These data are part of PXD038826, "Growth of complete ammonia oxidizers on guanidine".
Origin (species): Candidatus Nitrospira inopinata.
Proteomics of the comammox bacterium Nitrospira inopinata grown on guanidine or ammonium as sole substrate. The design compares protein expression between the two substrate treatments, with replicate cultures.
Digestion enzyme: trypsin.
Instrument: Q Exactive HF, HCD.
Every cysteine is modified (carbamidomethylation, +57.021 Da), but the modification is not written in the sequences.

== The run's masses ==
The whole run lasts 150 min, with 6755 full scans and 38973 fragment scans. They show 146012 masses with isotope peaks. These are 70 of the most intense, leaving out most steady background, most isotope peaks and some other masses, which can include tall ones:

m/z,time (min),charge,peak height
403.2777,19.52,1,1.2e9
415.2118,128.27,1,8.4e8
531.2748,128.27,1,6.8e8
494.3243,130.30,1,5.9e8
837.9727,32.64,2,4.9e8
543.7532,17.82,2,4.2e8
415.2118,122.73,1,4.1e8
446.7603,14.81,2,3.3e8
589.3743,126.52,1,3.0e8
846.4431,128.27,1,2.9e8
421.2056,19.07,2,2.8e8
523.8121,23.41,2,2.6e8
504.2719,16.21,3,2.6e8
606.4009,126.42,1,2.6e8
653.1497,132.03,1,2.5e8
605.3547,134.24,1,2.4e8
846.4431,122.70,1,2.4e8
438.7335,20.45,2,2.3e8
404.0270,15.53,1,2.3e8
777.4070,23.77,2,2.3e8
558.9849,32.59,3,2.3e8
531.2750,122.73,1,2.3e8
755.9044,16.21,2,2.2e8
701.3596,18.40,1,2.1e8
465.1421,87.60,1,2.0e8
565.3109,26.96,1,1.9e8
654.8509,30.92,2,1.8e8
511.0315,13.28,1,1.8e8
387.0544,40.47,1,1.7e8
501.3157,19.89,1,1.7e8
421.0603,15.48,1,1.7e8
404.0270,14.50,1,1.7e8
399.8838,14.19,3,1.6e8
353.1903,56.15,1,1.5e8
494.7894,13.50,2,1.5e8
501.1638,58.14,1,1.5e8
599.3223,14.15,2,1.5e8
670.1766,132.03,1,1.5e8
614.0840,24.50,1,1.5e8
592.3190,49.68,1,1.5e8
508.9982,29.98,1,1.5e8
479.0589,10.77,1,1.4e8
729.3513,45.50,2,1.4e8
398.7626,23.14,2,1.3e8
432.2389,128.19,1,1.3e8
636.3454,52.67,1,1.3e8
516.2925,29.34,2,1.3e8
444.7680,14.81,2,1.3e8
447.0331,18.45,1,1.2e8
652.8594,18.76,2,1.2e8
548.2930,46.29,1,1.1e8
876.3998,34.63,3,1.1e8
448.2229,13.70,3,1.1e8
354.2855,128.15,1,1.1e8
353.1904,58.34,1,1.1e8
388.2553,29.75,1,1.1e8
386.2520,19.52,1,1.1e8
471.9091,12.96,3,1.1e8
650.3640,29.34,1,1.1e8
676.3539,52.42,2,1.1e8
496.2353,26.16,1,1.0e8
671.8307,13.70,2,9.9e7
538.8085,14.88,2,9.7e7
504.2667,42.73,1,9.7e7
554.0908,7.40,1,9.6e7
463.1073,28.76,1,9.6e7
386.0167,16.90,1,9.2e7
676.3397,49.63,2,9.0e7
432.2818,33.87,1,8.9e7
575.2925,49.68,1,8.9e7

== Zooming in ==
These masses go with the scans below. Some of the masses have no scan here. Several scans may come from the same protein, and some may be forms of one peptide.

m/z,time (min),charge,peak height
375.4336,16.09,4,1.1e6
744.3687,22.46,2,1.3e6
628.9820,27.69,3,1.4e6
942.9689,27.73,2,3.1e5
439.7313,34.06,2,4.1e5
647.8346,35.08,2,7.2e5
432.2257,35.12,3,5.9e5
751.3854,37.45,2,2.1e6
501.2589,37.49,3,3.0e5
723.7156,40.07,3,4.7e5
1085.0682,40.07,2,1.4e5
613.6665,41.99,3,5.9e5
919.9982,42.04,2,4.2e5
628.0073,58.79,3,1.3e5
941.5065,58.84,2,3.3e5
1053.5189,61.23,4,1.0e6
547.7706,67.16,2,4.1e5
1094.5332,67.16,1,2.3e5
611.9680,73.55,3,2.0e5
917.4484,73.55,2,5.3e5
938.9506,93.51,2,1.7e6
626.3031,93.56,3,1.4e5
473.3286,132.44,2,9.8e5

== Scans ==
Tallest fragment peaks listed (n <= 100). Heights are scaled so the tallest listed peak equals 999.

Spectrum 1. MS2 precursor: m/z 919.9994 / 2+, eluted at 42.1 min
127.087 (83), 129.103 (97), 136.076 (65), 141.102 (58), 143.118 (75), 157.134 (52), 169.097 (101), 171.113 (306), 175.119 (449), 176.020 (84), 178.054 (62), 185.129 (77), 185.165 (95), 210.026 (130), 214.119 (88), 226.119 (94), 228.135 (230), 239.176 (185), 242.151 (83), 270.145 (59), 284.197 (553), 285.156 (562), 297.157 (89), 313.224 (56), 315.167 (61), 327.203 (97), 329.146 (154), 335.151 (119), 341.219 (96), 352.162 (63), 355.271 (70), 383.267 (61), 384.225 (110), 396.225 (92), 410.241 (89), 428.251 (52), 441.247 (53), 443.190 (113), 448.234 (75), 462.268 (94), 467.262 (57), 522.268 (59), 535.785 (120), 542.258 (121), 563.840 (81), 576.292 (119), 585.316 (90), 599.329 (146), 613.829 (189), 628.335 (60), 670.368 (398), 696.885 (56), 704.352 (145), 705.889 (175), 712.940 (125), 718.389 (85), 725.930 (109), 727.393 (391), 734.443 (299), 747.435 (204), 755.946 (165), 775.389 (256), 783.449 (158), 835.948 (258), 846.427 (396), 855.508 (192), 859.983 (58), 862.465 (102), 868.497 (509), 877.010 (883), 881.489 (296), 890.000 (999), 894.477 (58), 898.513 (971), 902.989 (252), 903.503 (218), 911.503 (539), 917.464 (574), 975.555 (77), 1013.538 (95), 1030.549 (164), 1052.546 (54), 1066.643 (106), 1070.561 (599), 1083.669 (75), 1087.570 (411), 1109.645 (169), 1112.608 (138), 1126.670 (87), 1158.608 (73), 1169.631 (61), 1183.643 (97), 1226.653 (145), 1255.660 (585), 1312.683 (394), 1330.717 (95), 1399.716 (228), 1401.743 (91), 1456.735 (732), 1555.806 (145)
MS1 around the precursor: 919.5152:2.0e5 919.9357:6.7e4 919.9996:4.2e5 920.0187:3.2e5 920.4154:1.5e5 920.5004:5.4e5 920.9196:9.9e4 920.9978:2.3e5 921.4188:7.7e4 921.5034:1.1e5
Ions assigned:
mz,ion
143.118,a2
171.113,b2
175.119,y1
214.119,internal AAA
226.119,internal GPA
242.151,internal AGL
284.197,b3
327.203,internal LAAA
335.151,y2
341.219,internal AIVG
355.271,a4
383.267,b4
410.241,internal PAGLA
441.247,internal AQQL
448.234,y3
576.292,y4
628.335,y12^2
704.352,y5
775.389,y6
846.427,y7
917.464,y8
1030.549,y9
1087.570,y10
1158.608,y11
1255.660,y12
1312.683,y13
1399.716,y14
1456.735,y15
1555.806,y16
Possible peptides:
#1 VAIVGSGPAGLAAAQQLCR: 0.99

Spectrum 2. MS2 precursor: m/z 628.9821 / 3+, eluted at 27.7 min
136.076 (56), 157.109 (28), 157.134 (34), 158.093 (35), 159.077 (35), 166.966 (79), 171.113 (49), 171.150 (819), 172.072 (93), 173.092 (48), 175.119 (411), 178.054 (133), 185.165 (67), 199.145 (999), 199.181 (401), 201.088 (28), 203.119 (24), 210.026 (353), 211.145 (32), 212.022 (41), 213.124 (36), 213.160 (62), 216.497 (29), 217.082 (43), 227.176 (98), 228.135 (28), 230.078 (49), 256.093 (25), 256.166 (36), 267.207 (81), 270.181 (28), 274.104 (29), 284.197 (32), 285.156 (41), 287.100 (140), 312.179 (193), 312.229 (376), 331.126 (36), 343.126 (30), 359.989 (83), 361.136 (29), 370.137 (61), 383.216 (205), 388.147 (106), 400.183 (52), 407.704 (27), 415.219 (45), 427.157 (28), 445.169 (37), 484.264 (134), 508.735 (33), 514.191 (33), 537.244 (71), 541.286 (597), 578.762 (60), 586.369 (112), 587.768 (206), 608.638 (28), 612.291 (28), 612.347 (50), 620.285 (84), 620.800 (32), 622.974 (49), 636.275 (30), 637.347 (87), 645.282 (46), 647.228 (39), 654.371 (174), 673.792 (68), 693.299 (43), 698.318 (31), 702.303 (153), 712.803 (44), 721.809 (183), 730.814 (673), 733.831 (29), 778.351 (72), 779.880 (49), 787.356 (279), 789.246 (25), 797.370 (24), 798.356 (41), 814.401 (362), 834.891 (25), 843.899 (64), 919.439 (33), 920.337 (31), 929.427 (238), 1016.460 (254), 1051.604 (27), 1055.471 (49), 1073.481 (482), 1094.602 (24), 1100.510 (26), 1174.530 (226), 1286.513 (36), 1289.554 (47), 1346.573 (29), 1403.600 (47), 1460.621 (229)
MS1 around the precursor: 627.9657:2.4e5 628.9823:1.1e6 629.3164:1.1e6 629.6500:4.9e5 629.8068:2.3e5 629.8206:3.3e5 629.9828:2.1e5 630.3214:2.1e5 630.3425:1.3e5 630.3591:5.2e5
Ions assigned:
mz,ion
157.109,y1-18
158.093,y1-17
159.077,internal TG
171.113,internal IG
171.150,a2
172.072,internal GGG
173.092,internal TA
175.119,y1
185.165,internal VI-28
199.145,b2
199.181,internal II-28
213.160,internal VI
217.082,internal DT
227.176,internal II
228.135,internal IGG
230.078,internal GGD
256.093,internal GDT-18
274.104,internal GDT
284.197,internal IIG
285.156,internal IGGG
287.100,internal GGGD
312.179,y2
312.229,b3
331.126,internal GGDT
361.136,internal DTGS
383.216,y3
407.704,y7^2
484.264,y4
508.735,y9^2
537.244,y10^2
541.286,y5
578.762,y11-18^2
587.768,y11^2
622.974,prec-18^3
636.275,y12-18^2
637.347,y6-17
645.282,y12^2
654.371,y6
673.792,y13^2
693.299,y14-18^2
702.303,y14^2
721.809,y15-18^2
730.814,y15^2
778.351,y16-18^2
787.356,y16^2
797.370,y7-17
814.401,y7
834.891,y17-18^2
843.899,y17^2
929.427,y8
1016.460,y9
1055.471,y10-18
1073.481,y10
1174.530,y11
1289.554,y12
1346.573,y13
1403.600,y14
1460.621,y15
Possible peptides:
#1 VVIIGGGDTGSDCLGTAHR: 0.99

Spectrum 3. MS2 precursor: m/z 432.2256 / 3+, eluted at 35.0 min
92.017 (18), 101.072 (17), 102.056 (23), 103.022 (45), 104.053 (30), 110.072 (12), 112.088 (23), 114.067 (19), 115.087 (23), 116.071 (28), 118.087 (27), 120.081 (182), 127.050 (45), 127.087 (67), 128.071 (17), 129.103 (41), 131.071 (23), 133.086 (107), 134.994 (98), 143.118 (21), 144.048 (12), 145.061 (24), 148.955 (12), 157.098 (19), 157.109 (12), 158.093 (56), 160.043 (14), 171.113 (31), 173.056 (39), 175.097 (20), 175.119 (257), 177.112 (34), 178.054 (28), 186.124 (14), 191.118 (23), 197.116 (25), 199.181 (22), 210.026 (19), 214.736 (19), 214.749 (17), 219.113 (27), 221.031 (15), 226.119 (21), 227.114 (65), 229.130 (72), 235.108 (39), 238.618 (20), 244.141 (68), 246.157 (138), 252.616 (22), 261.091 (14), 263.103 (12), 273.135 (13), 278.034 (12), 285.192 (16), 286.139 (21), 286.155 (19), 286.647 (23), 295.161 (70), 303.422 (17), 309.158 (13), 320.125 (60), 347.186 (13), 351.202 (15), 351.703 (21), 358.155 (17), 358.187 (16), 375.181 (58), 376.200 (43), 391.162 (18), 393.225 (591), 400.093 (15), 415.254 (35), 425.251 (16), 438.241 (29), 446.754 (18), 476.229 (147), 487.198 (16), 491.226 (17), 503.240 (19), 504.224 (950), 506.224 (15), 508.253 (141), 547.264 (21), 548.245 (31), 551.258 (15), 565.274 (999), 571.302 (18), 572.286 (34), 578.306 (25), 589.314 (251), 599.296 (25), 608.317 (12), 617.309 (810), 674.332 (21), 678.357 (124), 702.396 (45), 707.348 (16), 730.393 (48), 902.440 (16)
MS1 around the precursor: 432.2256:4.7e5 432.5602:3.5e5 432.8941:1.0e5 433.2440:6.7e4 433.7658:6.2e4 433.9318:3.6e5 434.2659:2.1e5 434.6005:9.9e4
Ions assigned:
mz,ion
102.056,E immonium
104.053,M immonium
112.088,R-17 immonium
120.081,F immonium
143.118,internal LG-28
145.061,internal GD-28
157.109,y1-18
158.093,y1-17
171.113,internal LG
173.056,internal GD
175.119,y1
191.118,internal FA-28
197.116,y3^2
219.113,internal FA
227.114,b2-17
229.130,y2-17
235.108,internal DF-28
244.141,b2
246.157,y2
252.616,b4^2
261.091,internal ME
263.103,internal DF
286.139,internal LGD
309.158,b5^2
320.125,internal GDF
347.186,a3
358.155,b3-17
375.181,b3
376.200,y3-17
391.162,internal GDFA
393.225,y3
476.229,a4
487.198,b4-17
491.226,y4-17
504.224,b4
508.253,y4
547.264,y5-18
548.245,y5-17
565.274,y5
589.314,a5
599.296,b5-18
617.309,b5
678.357,y6
702.396,a6
730.393,b6
902.440,b8
Possible peptides:
#1 SRMELLGDFAR: 0.99

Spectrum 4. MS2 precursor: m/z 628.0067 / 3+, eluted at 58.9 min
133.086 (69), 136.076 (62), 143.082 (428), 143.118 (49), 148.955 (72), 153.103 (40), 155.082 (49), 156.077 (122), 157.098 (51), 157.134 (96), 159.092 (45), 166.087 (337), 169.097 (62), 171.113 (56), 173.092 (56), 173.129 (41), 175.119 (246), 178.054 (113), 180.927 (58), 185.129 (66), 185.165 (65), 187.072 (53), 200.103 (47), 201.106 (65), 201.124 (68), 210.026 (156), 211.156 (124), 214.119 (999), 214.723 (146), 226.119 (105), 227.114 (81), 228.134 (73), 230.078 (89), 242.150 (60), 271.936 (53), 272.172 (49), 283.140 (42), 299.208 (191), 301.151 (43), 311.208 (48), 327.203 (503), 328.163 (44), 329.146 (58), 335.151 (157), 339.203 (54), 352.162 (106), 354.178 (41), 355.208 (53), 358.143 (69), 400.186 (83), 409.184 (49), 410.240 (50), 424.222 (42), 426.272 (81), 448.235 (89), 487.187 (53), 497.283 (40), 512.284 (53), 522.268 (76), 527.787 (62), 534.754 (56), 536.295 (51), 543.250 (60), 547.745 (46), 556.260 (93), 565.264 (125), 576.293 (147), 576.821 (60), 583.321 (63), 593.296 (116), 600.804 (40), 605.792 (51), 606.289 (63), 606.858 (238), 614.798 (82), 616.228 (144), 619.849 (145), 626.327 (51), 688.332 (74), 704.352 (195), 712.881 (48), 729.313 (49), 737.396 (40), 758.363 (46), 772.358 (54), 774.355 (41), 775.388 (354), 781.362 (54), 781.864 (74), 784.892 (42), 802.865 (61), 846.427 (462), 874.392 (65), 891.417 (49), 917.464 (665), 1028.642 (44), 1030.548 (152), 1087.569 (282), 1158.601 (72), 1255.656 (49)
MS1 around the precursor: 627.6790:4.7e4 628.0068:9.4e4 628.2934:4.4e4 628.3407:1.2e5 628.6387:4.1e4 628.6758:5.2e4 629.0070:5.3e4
Against scan 1, this peptide measures about 43.01 Da heavier. Recurring here: that scan's y5, y6, y7, y8, y9, y10, y11 and y12. Moved by the same mass: that scan's b3 to 327.203, b4 to 426.272.
Ions assigned:
mz,ion
143.082,b1
143.118,internal GL-28
155.082,internal GP
157.098,internal VG
157.134,internal AI-28
169.097,internal PA
171.113,internal GL
175.119,y1
185.129,internal AI
200.103,internal AQ
214.119,b2
226.119,internal GPA
242.150,internal QL
283.140,internal GPAG
299.208,a3
301.151,internal VGSG
327.203,b3
328.163,internal AQQ
335.151,y2
339.203,internal PAGL
410.240,internal PAGLA
426.272,b4
448.235,y3
576.293,y4
704.352,y5
758.363,y6-17
775.388,y6
846.427,y7
917.464,y8
1030.548,y9
1087.569,y10
1158.601,y11
1255.656,y12
Possible peptides:
#1 (+43.01)-VAIVGSGPAGLAAAQQLCR: 0.90

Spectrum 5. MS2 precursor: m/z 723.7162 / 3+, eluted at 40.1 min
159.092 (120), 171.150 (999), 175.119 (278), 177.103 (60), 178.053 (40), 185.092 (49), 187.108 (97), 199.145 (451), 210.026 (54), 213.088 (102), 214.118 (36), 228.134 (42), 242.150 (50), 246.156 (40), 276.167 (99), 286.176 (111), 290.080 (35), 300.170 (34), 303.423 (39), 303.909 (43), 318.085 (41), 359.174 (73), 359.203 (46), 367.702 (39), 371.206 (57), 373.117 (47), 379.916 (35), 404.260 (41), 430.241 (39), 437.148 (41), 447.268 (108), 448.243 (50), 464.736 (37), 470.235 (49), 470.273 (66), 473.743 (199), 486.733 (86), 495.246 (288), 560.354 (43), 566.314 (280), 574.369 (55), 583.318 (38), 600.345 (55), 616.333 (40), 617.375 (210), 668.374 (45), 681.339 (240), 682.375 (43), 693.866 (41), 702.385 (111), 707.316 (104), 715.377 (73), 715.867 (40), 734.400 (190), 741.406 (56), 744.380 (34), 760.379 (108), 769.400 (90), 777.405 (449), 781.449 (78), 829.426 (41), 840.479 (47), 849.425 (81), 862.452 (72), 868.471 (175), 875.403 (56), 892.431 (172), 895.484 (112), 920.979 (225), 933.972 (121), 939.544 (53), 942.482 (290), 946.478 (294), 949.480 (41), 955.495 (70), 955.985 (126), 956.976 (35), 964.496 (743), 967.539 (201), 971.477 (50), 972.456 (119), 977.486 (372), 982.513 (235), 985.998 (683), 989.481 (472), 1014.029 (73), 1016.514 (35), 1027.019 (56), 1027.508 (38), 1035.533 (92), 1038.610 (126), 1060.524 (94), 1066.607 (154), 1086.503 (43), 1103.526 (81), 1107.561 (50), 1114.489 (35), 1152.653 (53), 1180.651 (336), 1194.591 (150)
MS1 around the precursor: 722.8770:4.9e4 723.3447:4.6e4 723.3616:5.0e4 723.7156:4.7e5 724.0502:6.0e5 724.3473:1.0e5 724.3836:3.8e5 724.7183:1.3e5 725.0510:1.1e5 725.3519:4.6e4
Ions assigned:
mz,ion
159.092,W immonium
171.150,a2
175.119,y1
185.092,internal SP
187.108,internal VS
199.145,b2
213.088,internal PD
214.118,internal VN
276.167,y2
286.176,b3
300.170,internal LW
373.117,internal PDC
430.241,y3-17
447.268,y3
470.235,internal SPER
486.733,y8-17^2
495.246,y8^2
560.354,y4
600.345,y5-17
617.375,y5
668.374,b6
760.379,y6-17
777.405,y6
875.403,y7-17
892.431,y7
933.972,y15-17^2
939.544,a8
942.482,y15^2
967.539,b8
971.477,y8-18
972.456,y8-17
977.486,y16-17^2
985.998,y16^2
989.481,y8
1027.019,y17-17^2
1035.533,y17^2
1038.610,a9
1066.607,b9
1086.503,y9-17
1103.526,y9
1152.653,a10
1180.651,b10
Possible peptides:
#1 VVSPERLWVNPDCGLK(+43.01)TR: 0.90

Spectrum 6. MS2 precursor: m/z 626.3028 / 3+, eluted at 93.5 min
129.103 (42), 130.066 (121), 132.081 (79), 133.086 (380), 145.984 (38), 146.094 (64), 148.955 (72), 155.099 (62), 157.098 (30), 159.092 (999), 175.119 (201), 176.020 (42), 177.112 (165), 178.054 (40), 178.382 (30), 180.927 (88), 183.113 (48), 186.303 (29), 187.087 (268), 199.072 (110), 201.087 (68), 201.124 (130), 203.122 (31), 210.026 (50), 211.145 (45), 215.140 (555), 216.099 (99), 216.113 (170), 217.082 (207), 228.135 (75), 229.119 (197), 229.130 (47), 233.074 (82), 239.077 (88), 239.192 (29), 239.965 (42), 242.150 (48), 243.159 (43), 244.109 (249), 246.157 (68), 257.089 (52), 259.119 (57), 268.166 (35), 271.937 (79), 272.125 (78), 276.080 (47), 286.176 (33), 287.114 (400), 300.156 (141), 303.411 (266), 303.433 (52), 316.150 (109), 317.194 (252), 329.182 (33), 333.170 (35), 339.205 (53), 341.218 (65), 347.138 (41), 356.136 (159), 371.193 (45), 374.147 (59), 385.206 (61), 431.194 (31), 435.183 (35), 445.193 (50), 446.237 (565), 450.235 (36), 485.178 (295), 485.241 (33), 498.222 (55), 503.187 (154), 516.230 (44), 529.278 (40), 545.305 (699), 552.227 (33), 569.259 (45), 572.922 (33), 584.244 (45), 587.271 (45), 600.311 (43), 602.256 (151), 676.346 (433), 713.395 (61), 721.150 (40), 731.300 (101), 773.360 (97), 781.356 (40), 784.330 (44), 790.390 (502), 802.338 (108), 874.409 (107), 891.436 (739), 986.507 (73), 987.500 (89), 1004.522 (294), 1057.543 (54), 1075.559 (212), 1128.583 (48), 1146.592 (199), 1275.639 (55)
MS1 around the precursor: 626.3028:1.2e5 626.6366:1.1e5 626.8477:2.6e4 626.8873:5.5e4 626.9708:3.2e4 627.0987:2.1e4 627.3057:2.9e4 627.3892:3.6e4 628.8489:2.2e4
Ions assigned:
mz,ion
159.092,W immonium
175.119,y1
199.072,internal SE-18
201.087,internal EA
201.124,internal EV-28
215.140,internal LT
216.099,internal TN
217.082,internal SE
229.119,internal EV
229.130,y2-17
246.157,y2
259.119,a2
268.166,internal ALT-18
272.125,internal EAA
286.176,internal ALT
287.114,b2
300.156,internal VEA
316.150,internal SEV
317.194,y3
329.182,internal LTN
347.138,internal TNM
356.136,b3-18
371.193,internal VEAA
374.147,b3
385.206,internal EAAL
431.194,internal MVEA
445.193,internal SEVE
446.237,y4
485.178,b4-18
503.187,b4
529.278,y10-18^2
545.305,y5
584.244,b5-18
602.256,b5
676.346,y6
731.300,b6
773.360,y7-17
784.330,b7-18
790.390,y7
802.338,b7
874.409,y8-17
891.436,y8
986.507,y9-18
987.500,y9-17
1004.522,y9
1057.543,y10-18
1075.559,y10
1128.583,y11-18
1146.592,y11
1275.639,y12
Possible peptides:
#1 (+43.01)-GWSEVEAALTNMVEAAR: 0.80
#2 none of these: 0.20

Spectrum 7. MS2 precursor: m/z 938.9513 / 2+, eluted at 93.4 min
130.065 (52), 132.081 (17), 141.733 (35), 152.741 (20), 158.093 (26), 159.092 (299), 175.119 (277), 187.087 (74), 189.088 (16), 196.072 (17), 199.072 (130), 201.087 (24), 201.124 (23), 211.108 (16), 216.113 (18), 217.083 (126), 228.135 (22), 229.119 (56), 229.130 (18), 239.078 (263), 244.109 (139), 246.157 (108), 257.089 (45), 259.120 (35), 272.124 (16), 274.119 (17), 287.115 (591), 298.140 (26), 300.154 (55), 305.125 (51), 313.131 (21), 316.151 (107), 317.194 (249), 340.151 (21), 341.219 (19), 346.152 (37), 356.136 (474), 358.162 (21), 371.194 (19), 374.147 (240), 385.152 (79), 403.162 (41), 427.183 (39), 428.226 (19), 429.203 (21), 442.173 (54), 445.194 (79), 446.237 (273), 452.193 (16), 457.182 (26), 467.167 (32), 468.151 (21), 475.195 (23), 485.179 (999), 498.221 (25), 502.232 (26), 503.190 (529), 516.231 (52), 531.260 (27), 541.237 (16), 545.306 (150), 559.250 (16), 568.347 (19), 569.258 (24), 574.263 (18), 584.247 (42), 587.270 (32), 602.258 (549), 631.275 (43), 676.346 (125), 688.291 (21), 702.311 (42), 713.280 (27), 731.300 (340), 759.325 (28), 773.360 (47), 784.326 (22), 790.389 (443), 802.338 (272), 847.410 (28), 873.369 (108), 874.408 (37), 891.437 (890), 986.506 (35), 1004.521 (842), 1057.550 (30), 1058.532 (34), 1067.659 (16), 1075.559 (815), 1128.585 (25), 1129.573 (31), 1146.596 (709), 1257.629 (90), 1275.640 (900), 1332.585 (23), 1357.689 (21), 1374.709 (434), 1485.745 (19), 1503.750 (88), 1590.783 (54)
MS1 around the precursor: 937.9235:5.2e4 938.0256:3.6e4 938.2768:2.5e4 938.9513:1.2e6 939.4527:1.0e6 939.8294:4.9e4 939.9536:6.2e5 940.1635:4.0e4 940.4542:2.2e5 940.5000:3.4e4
Ions assigned:
mz,ion
158.093,y1-17
159.092,W immonium
175.119,y1
189.088,internal SE-28
199.072,internal SE-18
201.087,internal EA
201.124,internal EV-28
211.108,internal EV-18
217.083,internal SE
229.119,internal EV
229.130,y2-17
246.157,y2
259.120,a2
272.124,internal EAA
274.119,internal WS
287.115,b2
298.140,internal SEV-18
300.154,internal VEA
316.151,internal SEV
317.194,y3
340.151,internal EVE-18
346.152,a3
356.136,b3-18
358.162,internal EVE
371.194,internal VEAA
374.147,b3
385.152,internal WSE-18
403.162,internal WSE
428.226,y4-18
445.194,internal SEVE
446.237,y4
475.195,a4
485.179,b4-18
502.232,internal WSEV
503.190,b4
545.306,y5
574.263,a5
584.247,b5-18
602.258,b5
676.346,y6
731.300,b6
773.360,y7-17
784.326,b7-18
790.389,y7
802.338,b7
873.369,b8
874.408,y8-17
891.437,y8
986.506,y9-18
1004.521,y9
1057.550,y10-18
1058.532,y10-17
1075.559,y10
1128.585,y11-18
1129.573,y11-17
1146.596,y11
1257.629,y12-18
1275.640,y12
1332.585,b12
1357.689,y13-17
1374.709,y13
1485.745,y14-18
1503.750,y14
1590.783,y15
Possible peptides:
#1 (+43.01)-GWSEVEAALTNMVEAAR: 0.90

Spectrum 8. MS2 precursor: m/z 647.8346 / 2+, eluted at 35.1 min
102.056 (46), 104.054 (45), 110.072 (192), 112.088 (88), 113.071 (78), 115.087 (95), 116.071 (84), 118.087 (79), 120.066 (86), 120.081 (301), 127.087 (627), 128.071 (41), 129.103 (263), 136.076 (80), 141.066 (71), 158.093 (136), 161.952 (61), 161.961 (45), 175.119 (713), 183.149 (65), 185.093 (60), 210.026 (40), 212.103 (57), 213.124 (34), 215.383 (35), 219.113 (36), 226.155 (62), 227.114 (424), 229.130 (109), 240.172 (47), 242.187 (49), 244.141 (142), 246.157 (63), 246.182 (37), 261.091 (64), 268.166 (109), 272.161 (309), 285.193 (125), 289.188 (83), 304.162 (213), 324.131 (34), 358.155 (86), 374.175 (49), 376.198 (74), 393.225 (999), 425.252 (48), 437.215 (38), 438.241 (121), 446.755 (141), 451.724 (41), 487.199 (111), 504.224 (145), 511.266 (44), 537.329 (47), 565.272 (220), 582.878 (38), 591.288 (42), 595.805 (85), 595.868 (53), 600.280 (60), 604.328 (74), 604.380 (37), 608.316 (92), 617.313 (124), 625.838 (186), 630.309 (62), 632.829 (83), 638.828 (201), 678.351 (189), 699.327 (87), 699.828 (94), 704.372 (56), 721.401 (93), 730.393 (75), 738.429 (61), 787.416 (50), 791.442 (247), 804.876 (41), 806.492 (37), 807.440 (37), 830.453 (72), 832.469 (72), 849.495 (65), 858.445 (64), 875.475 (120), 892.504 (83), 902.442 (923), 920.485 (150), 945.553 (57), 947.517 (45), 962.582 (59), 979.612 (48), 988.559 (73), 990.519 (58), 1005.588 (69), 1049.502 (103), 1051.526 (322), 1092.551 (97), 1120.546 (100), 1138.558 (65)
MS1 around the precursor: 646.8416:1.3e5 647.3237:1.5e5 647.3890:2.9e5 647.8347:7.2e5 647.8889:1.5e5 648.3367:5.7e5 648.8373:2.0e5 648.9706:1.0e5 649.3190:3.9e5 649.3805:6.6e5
The same neutral mass as scan 3, at another charge and at about the same time. Shared peaks include scan 3's b4, b5, b6, b8, y1, y2, y3 and y5.
Ions assigned:
mz,ion
102.056,E immonium
104.054,M immonium
112.088,R-17 immonium
120.081,F immonium
158.093,y1-17
175.119,y1
219.113,internal FA
227.114,b2-17
229.130,y2-17
244.141,b2
246.157,y2
261.091,internal ME
358.155,b3-17
374.175,internal MEL
376.198,y3-17
393.225,y3
451.724,b8^2
487.199,b4-17
504.224,b4
565.272,y5
595.805,y10-17^2
600.280,b5-17
617.313,b5
638.828,prec-18^2
730.393,b6
787.416,b7
791.442,y7
902.442,b8
920.485,y8
1049.502,b9
1051.526,y9
1092.551,a10
1120.546,b10
Possible peptides:
#1 SRMELLGDFAR: 0.99

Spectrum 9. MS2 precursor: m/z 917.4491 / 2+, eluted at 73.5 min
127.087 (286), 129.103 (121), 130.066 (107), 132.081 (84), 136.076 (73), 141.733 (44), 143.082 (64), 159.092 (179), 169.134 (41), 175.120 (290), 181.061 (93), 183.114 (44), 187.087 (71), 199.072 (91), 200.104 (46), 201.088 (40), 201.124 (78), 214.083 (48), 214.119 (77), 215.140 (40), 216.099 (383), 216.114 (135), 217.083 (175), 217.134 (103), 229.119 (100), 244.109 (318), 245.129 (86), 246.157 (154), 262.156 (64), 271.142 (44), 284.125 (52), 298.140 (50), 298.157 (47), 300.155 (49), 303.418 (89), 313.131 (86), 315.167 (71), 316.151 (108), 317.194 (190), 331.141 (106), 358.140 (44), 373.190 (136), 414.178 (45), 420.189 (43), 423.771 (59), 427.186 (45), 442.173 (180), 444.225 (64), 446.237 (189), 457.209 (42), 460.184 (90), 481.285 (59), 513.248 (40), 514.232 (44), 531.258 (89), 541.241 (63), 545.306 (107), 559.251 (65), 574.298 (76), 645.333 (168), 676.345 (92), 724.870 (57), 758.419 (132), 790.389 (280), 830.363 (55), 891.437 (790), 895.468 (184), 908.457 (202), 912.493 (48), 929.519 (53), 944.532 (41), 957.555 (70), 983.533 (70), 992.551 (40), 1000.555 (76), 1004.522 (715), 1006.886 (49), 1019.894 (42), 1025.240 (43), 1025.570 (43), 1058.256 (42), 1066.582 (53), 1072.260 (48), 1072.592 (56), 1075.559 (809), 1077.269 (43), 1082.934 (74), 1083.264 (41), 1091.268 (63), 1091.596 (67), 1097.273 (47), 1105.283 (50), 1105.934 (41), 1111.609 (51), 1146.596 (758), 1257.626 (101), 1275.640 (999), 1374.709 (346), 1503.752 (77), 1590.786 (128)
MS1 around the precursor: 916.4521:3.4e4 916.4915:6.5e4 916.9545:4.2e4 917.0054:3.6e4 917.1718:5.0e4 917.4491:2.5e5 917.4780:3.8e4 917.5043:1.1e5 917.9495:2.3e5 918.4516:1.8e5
Against scan 7, this peptide measures about 43.00 Da lighter. Recurring here: scan 7's y8, y9, y10, y11, y12, y13, y14 and y15. Moved by the same mass: that scan's b2 to 244.109, b3 to 331.141, b4 to 460.184, b5 to 559.251, b8 to 830.363.
Ions assigned:
mz,ion
143.082,internal AA
159.092,W immonium
175.120,y1
199.072,internal SE-18
201.088,internal EA
201.124,internal EV-28
215.140,internal LT
216.099,internal TN
216.114,a2
217.083,internal SE
229.119,internal EV
244.109,b2
246.157,y2
298.140,internal SEV-18
300.155,internal VEA
313.131,b3-18
316.151,internal SEV
317.194,y3
331.141,b3
442.173,b4-18
446.237,y4
460.184,b4
531.258,a5
541.241,b5-18
545.306,y5
559.251,b5
676.345,y6
790.389,y7
830.363,b8
891.437,y8
1004.522,y9
1075.559,y10
1146.596,y11
1257.626,y12-18
1275.640,y12
1374.709,y13
1503.752,y14
1590.786,y15
Possible peptides:
#1 GWSEVEAALTNMVEAAR: 0.99

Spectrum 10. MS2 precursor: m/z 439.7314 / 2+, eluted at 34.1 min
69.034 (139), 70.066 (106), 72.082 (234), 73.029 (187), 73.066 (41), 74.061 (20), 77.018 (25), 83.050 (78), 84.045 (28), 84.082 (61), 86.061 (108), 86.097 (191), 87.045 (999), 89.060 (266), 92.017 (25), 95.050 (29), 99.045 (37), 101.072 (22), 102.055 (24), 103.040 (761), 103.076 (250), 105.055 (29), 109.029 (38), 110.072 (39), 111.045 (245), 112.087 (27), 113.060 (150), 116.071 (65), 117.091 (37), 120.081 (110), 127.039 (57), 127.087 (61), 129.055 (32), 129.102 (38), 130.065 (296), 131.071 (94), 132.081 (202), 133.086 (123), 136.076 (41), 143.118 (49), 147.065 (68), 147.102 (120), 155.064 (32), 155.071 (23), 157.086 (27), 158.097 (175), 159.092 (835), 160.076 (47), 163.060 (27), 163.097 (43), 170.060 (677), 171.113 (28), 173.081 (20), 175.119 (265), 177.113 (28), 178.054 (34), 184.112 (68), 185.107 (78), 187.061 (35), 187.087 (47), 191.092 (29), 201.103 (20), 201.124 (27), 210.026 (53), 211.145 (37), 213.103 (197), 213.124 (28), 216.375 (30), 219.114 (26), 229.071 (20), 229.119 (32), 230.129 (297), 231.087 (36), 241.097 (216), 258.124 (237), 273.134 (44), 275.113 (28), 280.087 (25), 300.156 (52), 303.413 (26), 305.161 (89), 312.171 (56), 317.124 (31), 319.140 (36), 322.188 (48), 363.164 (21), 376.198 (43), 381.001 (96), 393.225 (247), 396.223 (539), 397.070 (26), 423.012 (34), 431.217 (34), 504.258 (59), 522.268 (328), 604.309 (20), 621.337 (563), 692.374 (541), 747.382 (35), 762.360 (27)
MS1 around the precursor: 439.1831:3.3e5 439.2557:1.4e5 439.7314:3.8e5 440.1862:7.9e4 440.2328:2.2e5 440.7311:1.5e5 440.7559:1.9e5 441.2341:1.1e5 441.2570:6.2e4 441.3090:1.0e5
Ions assigned:
mz,ion
72.082,V immonium
84.045,E-18 immonium
102.055,E immonium
112.087,R-17 immonium
120.081,F immonium
159.092,W immonium
175.119,y1
230.129,a2
258.124,b2
300.156,internal AVE
305.161,y2-17
322.188,y2
376.198,y3-17
393.225,y3
431.217,prec-17^2
504.258,y4-18
522.268,y4
604.309,y5-17
621.337,y5
692.374,y6
Possible peptides:
#1 WAVEAFR: 0.99

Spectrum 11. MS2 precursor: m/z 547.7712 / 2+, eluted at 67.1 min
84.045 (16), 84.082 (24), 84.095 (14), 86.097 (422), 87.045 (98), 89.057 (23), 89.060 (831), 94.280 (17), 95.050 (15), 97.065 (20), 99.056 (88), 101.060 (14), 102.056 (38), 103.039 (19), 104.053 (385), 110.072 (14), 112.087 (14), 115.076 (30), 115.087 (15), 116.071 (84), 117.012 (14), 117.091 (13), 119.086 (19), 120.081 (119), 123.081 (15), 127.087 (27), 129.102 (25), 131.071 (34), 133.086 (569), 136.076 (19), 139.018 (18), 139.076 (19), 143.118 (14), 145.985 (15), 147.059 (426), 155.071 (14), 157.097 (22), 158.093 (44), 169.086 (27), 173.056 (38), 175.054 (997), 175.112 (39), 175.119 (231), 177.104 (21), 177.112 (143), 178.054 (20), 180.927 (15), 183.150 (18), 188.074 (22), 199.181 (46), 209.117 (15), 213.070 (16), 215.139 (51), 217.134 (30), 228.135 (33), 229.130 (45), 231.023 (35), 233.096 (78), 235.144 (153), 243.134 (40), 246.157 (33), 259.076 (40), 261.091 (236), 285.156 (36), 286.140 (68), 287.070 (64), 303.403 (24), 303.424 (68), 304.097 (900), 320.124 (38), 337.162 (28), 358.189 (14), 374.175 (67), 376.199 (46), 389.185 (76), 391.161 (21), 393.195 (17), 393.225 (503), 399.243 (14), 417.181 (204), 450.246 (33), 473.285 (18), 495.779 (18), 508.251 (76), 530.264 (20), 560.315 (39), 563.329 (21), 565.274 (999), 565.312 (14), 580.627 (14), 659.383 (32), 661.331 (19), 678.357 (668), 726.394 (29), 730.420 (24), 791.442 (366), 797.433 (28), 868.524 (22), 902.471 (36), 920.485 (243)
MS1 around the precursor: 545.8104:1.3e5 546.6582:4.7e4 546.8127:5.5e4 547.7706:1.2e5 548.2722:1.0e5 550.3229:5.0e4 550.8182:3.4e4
Against scan 8, this peptide measures about 200.13 Da lighter. Recurring here: scan 8's y1, y2, y3, y5, y7 and y8. Shifted by that mass: that scan's b4 to 304.097 (b2 here), b5 to 417.181 (b3 here), b6 to 530.264 (b4 here).
Ions assigned:
mz,ion
84.045,E-18 immonium
86.097,L/I immonium
102.056,E immonium
104.053,M immonium
112.087,R-17 immonium
120.081,F immonium
147.059,a1
158.093,y1-17
173.056,internal GD
175.054,b1
175.119,y1
215.139,internal EL-28
229.130,y2-17
243.134,internal EL
246.157,y2
286.140,internal LGD
304.097,b2
320.124,internal GDF
376.199,y3-17
389.185,a3
391.161,internal GDFA
393.225,y3
417.181,b3
508.251,y4
530.264,b4
565.274,y5
661.331,y6-17
678.357,y6
791.442,y7
902.471,y8-18
920.485,y8
Possible peptides:
#1 (+43.01)-MELLGDFAR: 0.90

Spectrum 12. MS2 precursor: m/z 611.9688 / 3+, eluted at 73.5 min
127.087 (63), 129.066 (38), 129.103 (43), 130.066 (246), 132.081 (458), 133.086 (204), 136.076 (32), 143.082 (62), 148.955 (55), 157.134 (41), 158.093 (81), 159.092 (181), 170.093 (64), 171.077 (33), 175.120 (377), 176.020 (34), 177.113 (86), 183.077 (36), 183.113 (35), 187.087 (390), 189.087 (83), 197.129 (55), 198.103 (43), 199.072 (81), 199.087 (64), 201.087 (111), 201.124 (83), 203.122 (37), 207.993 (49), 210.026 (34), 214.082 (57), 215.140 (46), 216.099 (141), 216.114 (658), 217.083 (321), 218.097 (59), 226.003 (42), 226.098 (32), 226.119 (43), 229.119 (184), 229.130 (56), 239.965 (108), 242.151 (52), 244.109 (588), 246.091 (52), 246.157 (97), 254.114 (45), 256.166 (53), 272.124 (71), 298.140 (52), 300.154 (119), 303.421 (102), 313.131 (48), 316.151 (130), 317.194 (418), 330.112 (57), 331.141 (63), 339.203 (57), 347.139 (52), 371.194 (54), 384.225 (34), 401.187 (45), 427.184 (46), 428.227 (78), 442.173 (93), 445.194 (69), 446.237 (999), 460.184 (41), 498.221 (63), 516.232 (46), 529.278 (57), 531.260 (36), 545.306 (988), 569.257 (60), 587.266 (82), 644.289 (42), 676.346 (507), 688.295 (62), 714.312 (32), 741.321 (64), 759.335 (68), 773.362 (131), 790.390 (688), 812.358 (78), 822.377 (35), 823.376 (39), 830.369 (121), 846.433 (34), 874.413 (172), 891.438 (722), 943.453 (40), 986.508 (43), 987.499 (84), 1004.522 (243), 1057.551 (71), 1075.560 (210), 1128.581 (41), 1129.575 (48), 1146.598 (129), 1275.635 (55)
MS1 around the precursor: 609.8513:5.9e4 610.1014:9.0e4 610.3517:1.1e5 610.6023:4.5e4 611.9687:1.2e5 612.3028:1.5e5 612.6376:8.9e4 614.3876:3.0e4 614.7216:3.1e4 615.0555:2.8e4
The same neutral mass as scan 9, in a different charge state and at about the same time. Recurring here: scan 9's y5, y6, y7, y8, y9, y10, y11 and y12.
Ions assigned:
mz,ion
143.082,internal AA
158.093,y1-17
159.092,W immonium
175.120,y1
183.077,internal EA-18
189.087,internal SE-28
197.129,internal LT-18
199.072,internal SE-18
201.087,internal EA
201.124,internal EV-28
215.140,internal LT
216.099,internal TN
216.114,a2
217.083,internal SE
218.097,internal NM-28
226.098,b2-18
229.119,internal EV
229.130,y2-17
244.109,b2
246.091,internal NM
246.157,y2
254.114,internal EAA-18
256.166,internal AAL
272.124,internal EAA
298.140,internal SEV-18
300.154,internal VEA
313.131,b3-18
316.151,internal SEV
317.194,y3
331.141,b3
347.139,internal TNM
371.194,internal VEAA
428.227,y4-18
442.173,b4-18
445.194,internal SEVE
446.237,y4
460.184,b4
529.278,y10-18^2
545.306,y5
676.346,y6
688.295,b6
741.321,b7-18
759.335,b7
773.362,y7-17
790.390,y7
812.358,b8-18
830.369,b8
874.413,y8-17
891.438,y8
943.453,b9
986.508,y9-18
987.499,y9-17
1004.522,y9
1057.551,y10-18
1075.560,y10
1128.581,y11-18
1129.575,y11-17
1146.598,y11
1275.635,y12
Possible peptides:
#1 GWSEVEAALTNMVEAAR: 0.99

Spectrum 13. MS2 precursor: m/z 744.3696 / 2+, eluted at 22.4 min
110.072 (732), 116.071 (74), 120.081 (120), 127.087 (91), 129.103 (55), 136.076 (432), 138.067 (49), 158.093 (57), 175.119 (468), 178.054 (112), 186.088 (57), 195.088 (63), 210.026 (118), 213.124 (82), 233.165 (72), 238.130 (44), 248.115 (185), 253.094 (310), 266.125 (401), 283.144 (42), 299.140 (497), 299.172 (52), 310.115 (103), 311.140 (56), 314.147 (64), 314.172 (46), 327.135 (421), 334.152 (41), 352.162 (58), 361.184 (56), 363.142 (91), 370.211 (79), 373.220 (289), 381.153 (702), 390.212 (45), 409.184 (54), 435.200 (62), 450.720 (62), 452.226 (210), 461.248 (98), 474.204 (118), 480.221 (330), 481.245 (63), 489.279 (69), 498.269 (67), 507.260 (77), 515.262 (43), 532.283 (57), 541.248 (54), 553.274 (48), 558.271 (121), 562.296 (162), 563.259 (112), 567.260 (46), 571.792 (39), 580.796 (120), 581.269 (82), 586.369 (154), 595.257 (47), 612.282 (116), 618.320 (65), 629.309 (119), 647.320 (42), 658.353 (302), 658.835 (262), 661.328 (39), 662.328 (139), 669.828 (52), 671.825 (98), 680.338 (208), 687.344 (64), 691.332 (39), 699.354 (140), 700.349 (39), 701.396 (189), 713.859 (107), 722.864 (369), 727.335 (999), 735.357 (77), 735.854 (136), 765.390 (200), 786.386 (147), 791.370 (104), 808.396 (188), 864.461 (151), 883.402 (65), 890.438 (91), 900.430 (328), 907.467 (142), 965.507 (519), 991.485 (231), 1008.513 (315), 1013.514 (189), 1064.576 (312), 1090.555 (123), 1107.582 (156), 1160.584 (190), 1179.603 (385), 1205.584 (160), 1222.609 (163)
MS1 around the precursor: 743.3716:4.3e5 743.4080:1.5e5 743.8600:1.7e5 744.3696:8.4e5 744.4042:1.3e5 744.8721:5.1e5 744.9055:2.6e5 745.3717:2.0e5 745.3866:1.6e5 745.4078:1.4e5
Ions assigned:
mz,ion
110.072,H immonium
120.081,F immonium
158.093,y1-17
175.119,y1
238.130,a3
248.115,b3-18
266.125,b3
310.115,internal GHD
352.162,internal HDV
361.184,y3
363.142,b4-18
381.153,b4
409.184,internal GHDV
452.226,a5
480.221,b5
515.262,y4-17
532.283,y4
553.274,a6
563.259,b6-18
581.269,b6
661.328,y5
662.328,b7-18
671.825,y11-17^2
680.338,b7
735.357,prec-18^2
735.854,prec-17^2
791.370,y6-17
808.396,y6
890.438,y7-17
907.467,y7
991.485,y8-17
1008.513,y8
1090.555,y9-17
1107.582,y9
1205.584,y10-17
1222.609,y10
Possible peptides:
#1 AGHDVTVFEK(+43.01)ADR: 0.70
#2 none of these: 0.30

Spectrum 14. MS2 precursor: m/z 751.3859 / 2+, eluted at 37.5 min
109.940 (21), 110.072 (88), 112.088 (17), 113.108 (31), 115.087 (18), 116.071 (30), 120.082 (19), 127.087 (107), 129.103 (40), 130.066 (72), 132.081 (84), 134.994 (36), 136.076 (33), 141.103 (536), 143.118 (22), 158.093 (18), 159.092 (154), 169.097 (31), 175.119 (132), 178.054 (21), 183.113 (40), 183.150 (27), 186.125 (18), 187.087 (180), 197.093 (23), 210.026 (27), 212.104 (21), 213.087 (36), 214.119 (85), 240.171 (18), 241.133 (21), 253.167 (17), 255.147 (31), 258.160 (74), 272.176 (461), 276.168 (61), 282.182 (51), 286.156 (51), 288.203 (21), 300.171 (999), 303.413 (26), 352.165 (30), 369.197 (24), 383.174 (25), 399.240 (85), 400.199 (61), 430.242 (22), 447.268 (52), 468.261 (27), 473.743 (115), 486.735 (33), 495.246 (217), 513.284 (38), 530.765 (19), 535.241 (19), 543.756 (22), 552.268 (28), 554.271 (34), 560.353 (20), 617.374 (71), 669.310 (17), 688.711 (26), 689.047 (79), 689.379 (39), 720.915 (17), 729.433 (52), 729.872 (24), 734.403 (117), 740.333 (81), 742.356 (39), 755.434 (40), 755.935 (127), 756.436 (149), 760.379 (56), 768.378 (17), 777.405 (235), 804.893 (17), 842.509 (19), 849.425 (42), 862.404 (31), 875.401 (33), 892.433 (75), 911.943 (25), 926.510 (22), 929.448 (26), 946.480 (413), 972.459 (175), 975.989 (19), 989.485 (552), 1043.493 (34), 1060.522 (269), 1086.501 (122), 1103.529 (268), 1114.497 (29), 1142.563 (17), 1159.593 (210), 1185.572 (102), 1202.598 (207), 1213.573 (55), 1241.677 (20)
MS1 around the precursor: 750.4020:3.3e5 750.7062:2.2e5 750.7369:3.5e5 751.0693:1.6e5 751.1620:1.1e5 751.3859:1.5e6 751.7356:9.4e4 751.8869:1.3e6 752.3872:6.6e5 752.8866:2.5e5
Against scan 5, this peptide measures about 667.37 Da lighter. Shared peaks include that scan's y3, y4, y5, y6, y7, y8, y8^2 and y9. Moved by the same mass: that scan's b8 to 300.171 (b2 here), b9 to 399.240 (b3 here), b10 to 513.284 (b4 here).
Ions assigned:
mz,ion
112.088,R-17 immonium
158.093,y1-17
159.092,W immonium
175.119,y1
186.125,internal VN-28
212.104,internal NP
213.087,internal PD
214.119,internal VN
258.160,internal WV-28
272.176,a2
276.168,y2
286.156,internal WV
300.171,b2
399.240,b3
400.199,internal WVN
430.242,y3-17
447.268,y3
486.735,y8-17^2
495.246,y8^2
513.284,b4
543.756,y9-17^2
552.268,y9^2
560.353,y4
617.374,y5
760.379,y6-17
777.405,y6
875.401,y7-17
892.433,y7
972.459,y8-17
989.485,y8
1086.501,y9-17
1103.529,y9
1185.572,y10-17
1202.598,y10
Possible peptides:
#1 LWVNPDCGLK(+43.01)TR: 0.90

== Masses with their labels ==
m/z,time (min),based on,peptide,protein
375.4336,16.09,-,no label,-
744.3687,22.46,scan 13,AGHDVTVFEK(+43.01)ADR (uncertain),"gltD, if the peptide is right"
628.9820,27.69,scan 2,VVIIGGGDTGSDCLGTAHR,gltD
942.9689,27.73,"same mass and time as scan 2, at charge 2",VVIIGGGDTGSDCLGTAHR,gltD
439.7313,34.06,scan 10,WAVEAFR,metE
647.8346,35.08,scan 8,SRMELLGDFAR,metE
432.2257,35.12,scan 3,SRMELLGDFAR,metE
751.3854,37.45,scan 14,LWVNPDCGLK(+43.01)TR,metE
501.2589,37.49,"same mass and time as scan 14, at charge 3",LWVNPDCGLK(+43.01)TR,metE
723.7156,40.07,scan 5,VVSPERLWVNPDCGLK(+43.01)TR,metE
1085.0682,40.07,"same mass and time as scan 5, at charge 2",VVSPERLWVNPDCGLK(+43.01)TR,metE
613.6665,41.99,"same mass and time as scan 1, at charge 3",VAIVGSGPAGLAAAQQLCR,gltD
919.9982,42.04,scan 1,VAIVGSGPAGLAAAQQLCR,gltD
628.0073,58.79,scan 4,(+43.01)-VAIVGSGPAGLAAAQQLCR,gltD
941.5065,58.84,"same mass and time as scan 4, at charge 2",(+43.01)-VAIVGSGPAGLAAAQQLCR,gltD
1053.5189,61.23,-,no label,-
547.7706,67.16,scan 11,(+43.01)-MELLGDFAR,metE
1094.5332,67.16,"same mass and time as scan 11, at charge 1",(+43.01)-MELLGDFAR,metE
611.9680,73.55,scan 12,GWSEVEAALTNMVEAAR,metE
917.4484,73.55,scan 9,GWSEVEAALTNMVEAAR,metE
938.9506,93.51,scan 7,(+43.01)-GWSEVEAALTNMVEAAR,metE
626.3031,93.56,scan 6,(+43.01)-GWSEVEAALTNMVEAAR (uncertain),"metE, if the peptide is right"
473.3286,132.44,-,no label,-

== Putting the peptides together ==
- Scans 1, 2 and 4: 2 peptides of Glutamate synthase [NADPH] small chain (gltD, A0A0S4KYR9, Candidatus Nitrospira). These scans cover residues 148-166 and 287-305 of its 478 residues. Scan 13 may belong here too.
- Scans 3, 5, 7, 8, 9, 10, 11, 12 and 14: 6 peptides of 5-methyltetrahydropteroyltriglutamate--homocysteine methyltransferase (metE, A0A0S4KPR4, Candidatus Nitrospira). These scans cover residues 630-636, 679-689 and 724-758 of its 769 residues. Scan 6 may belong here too.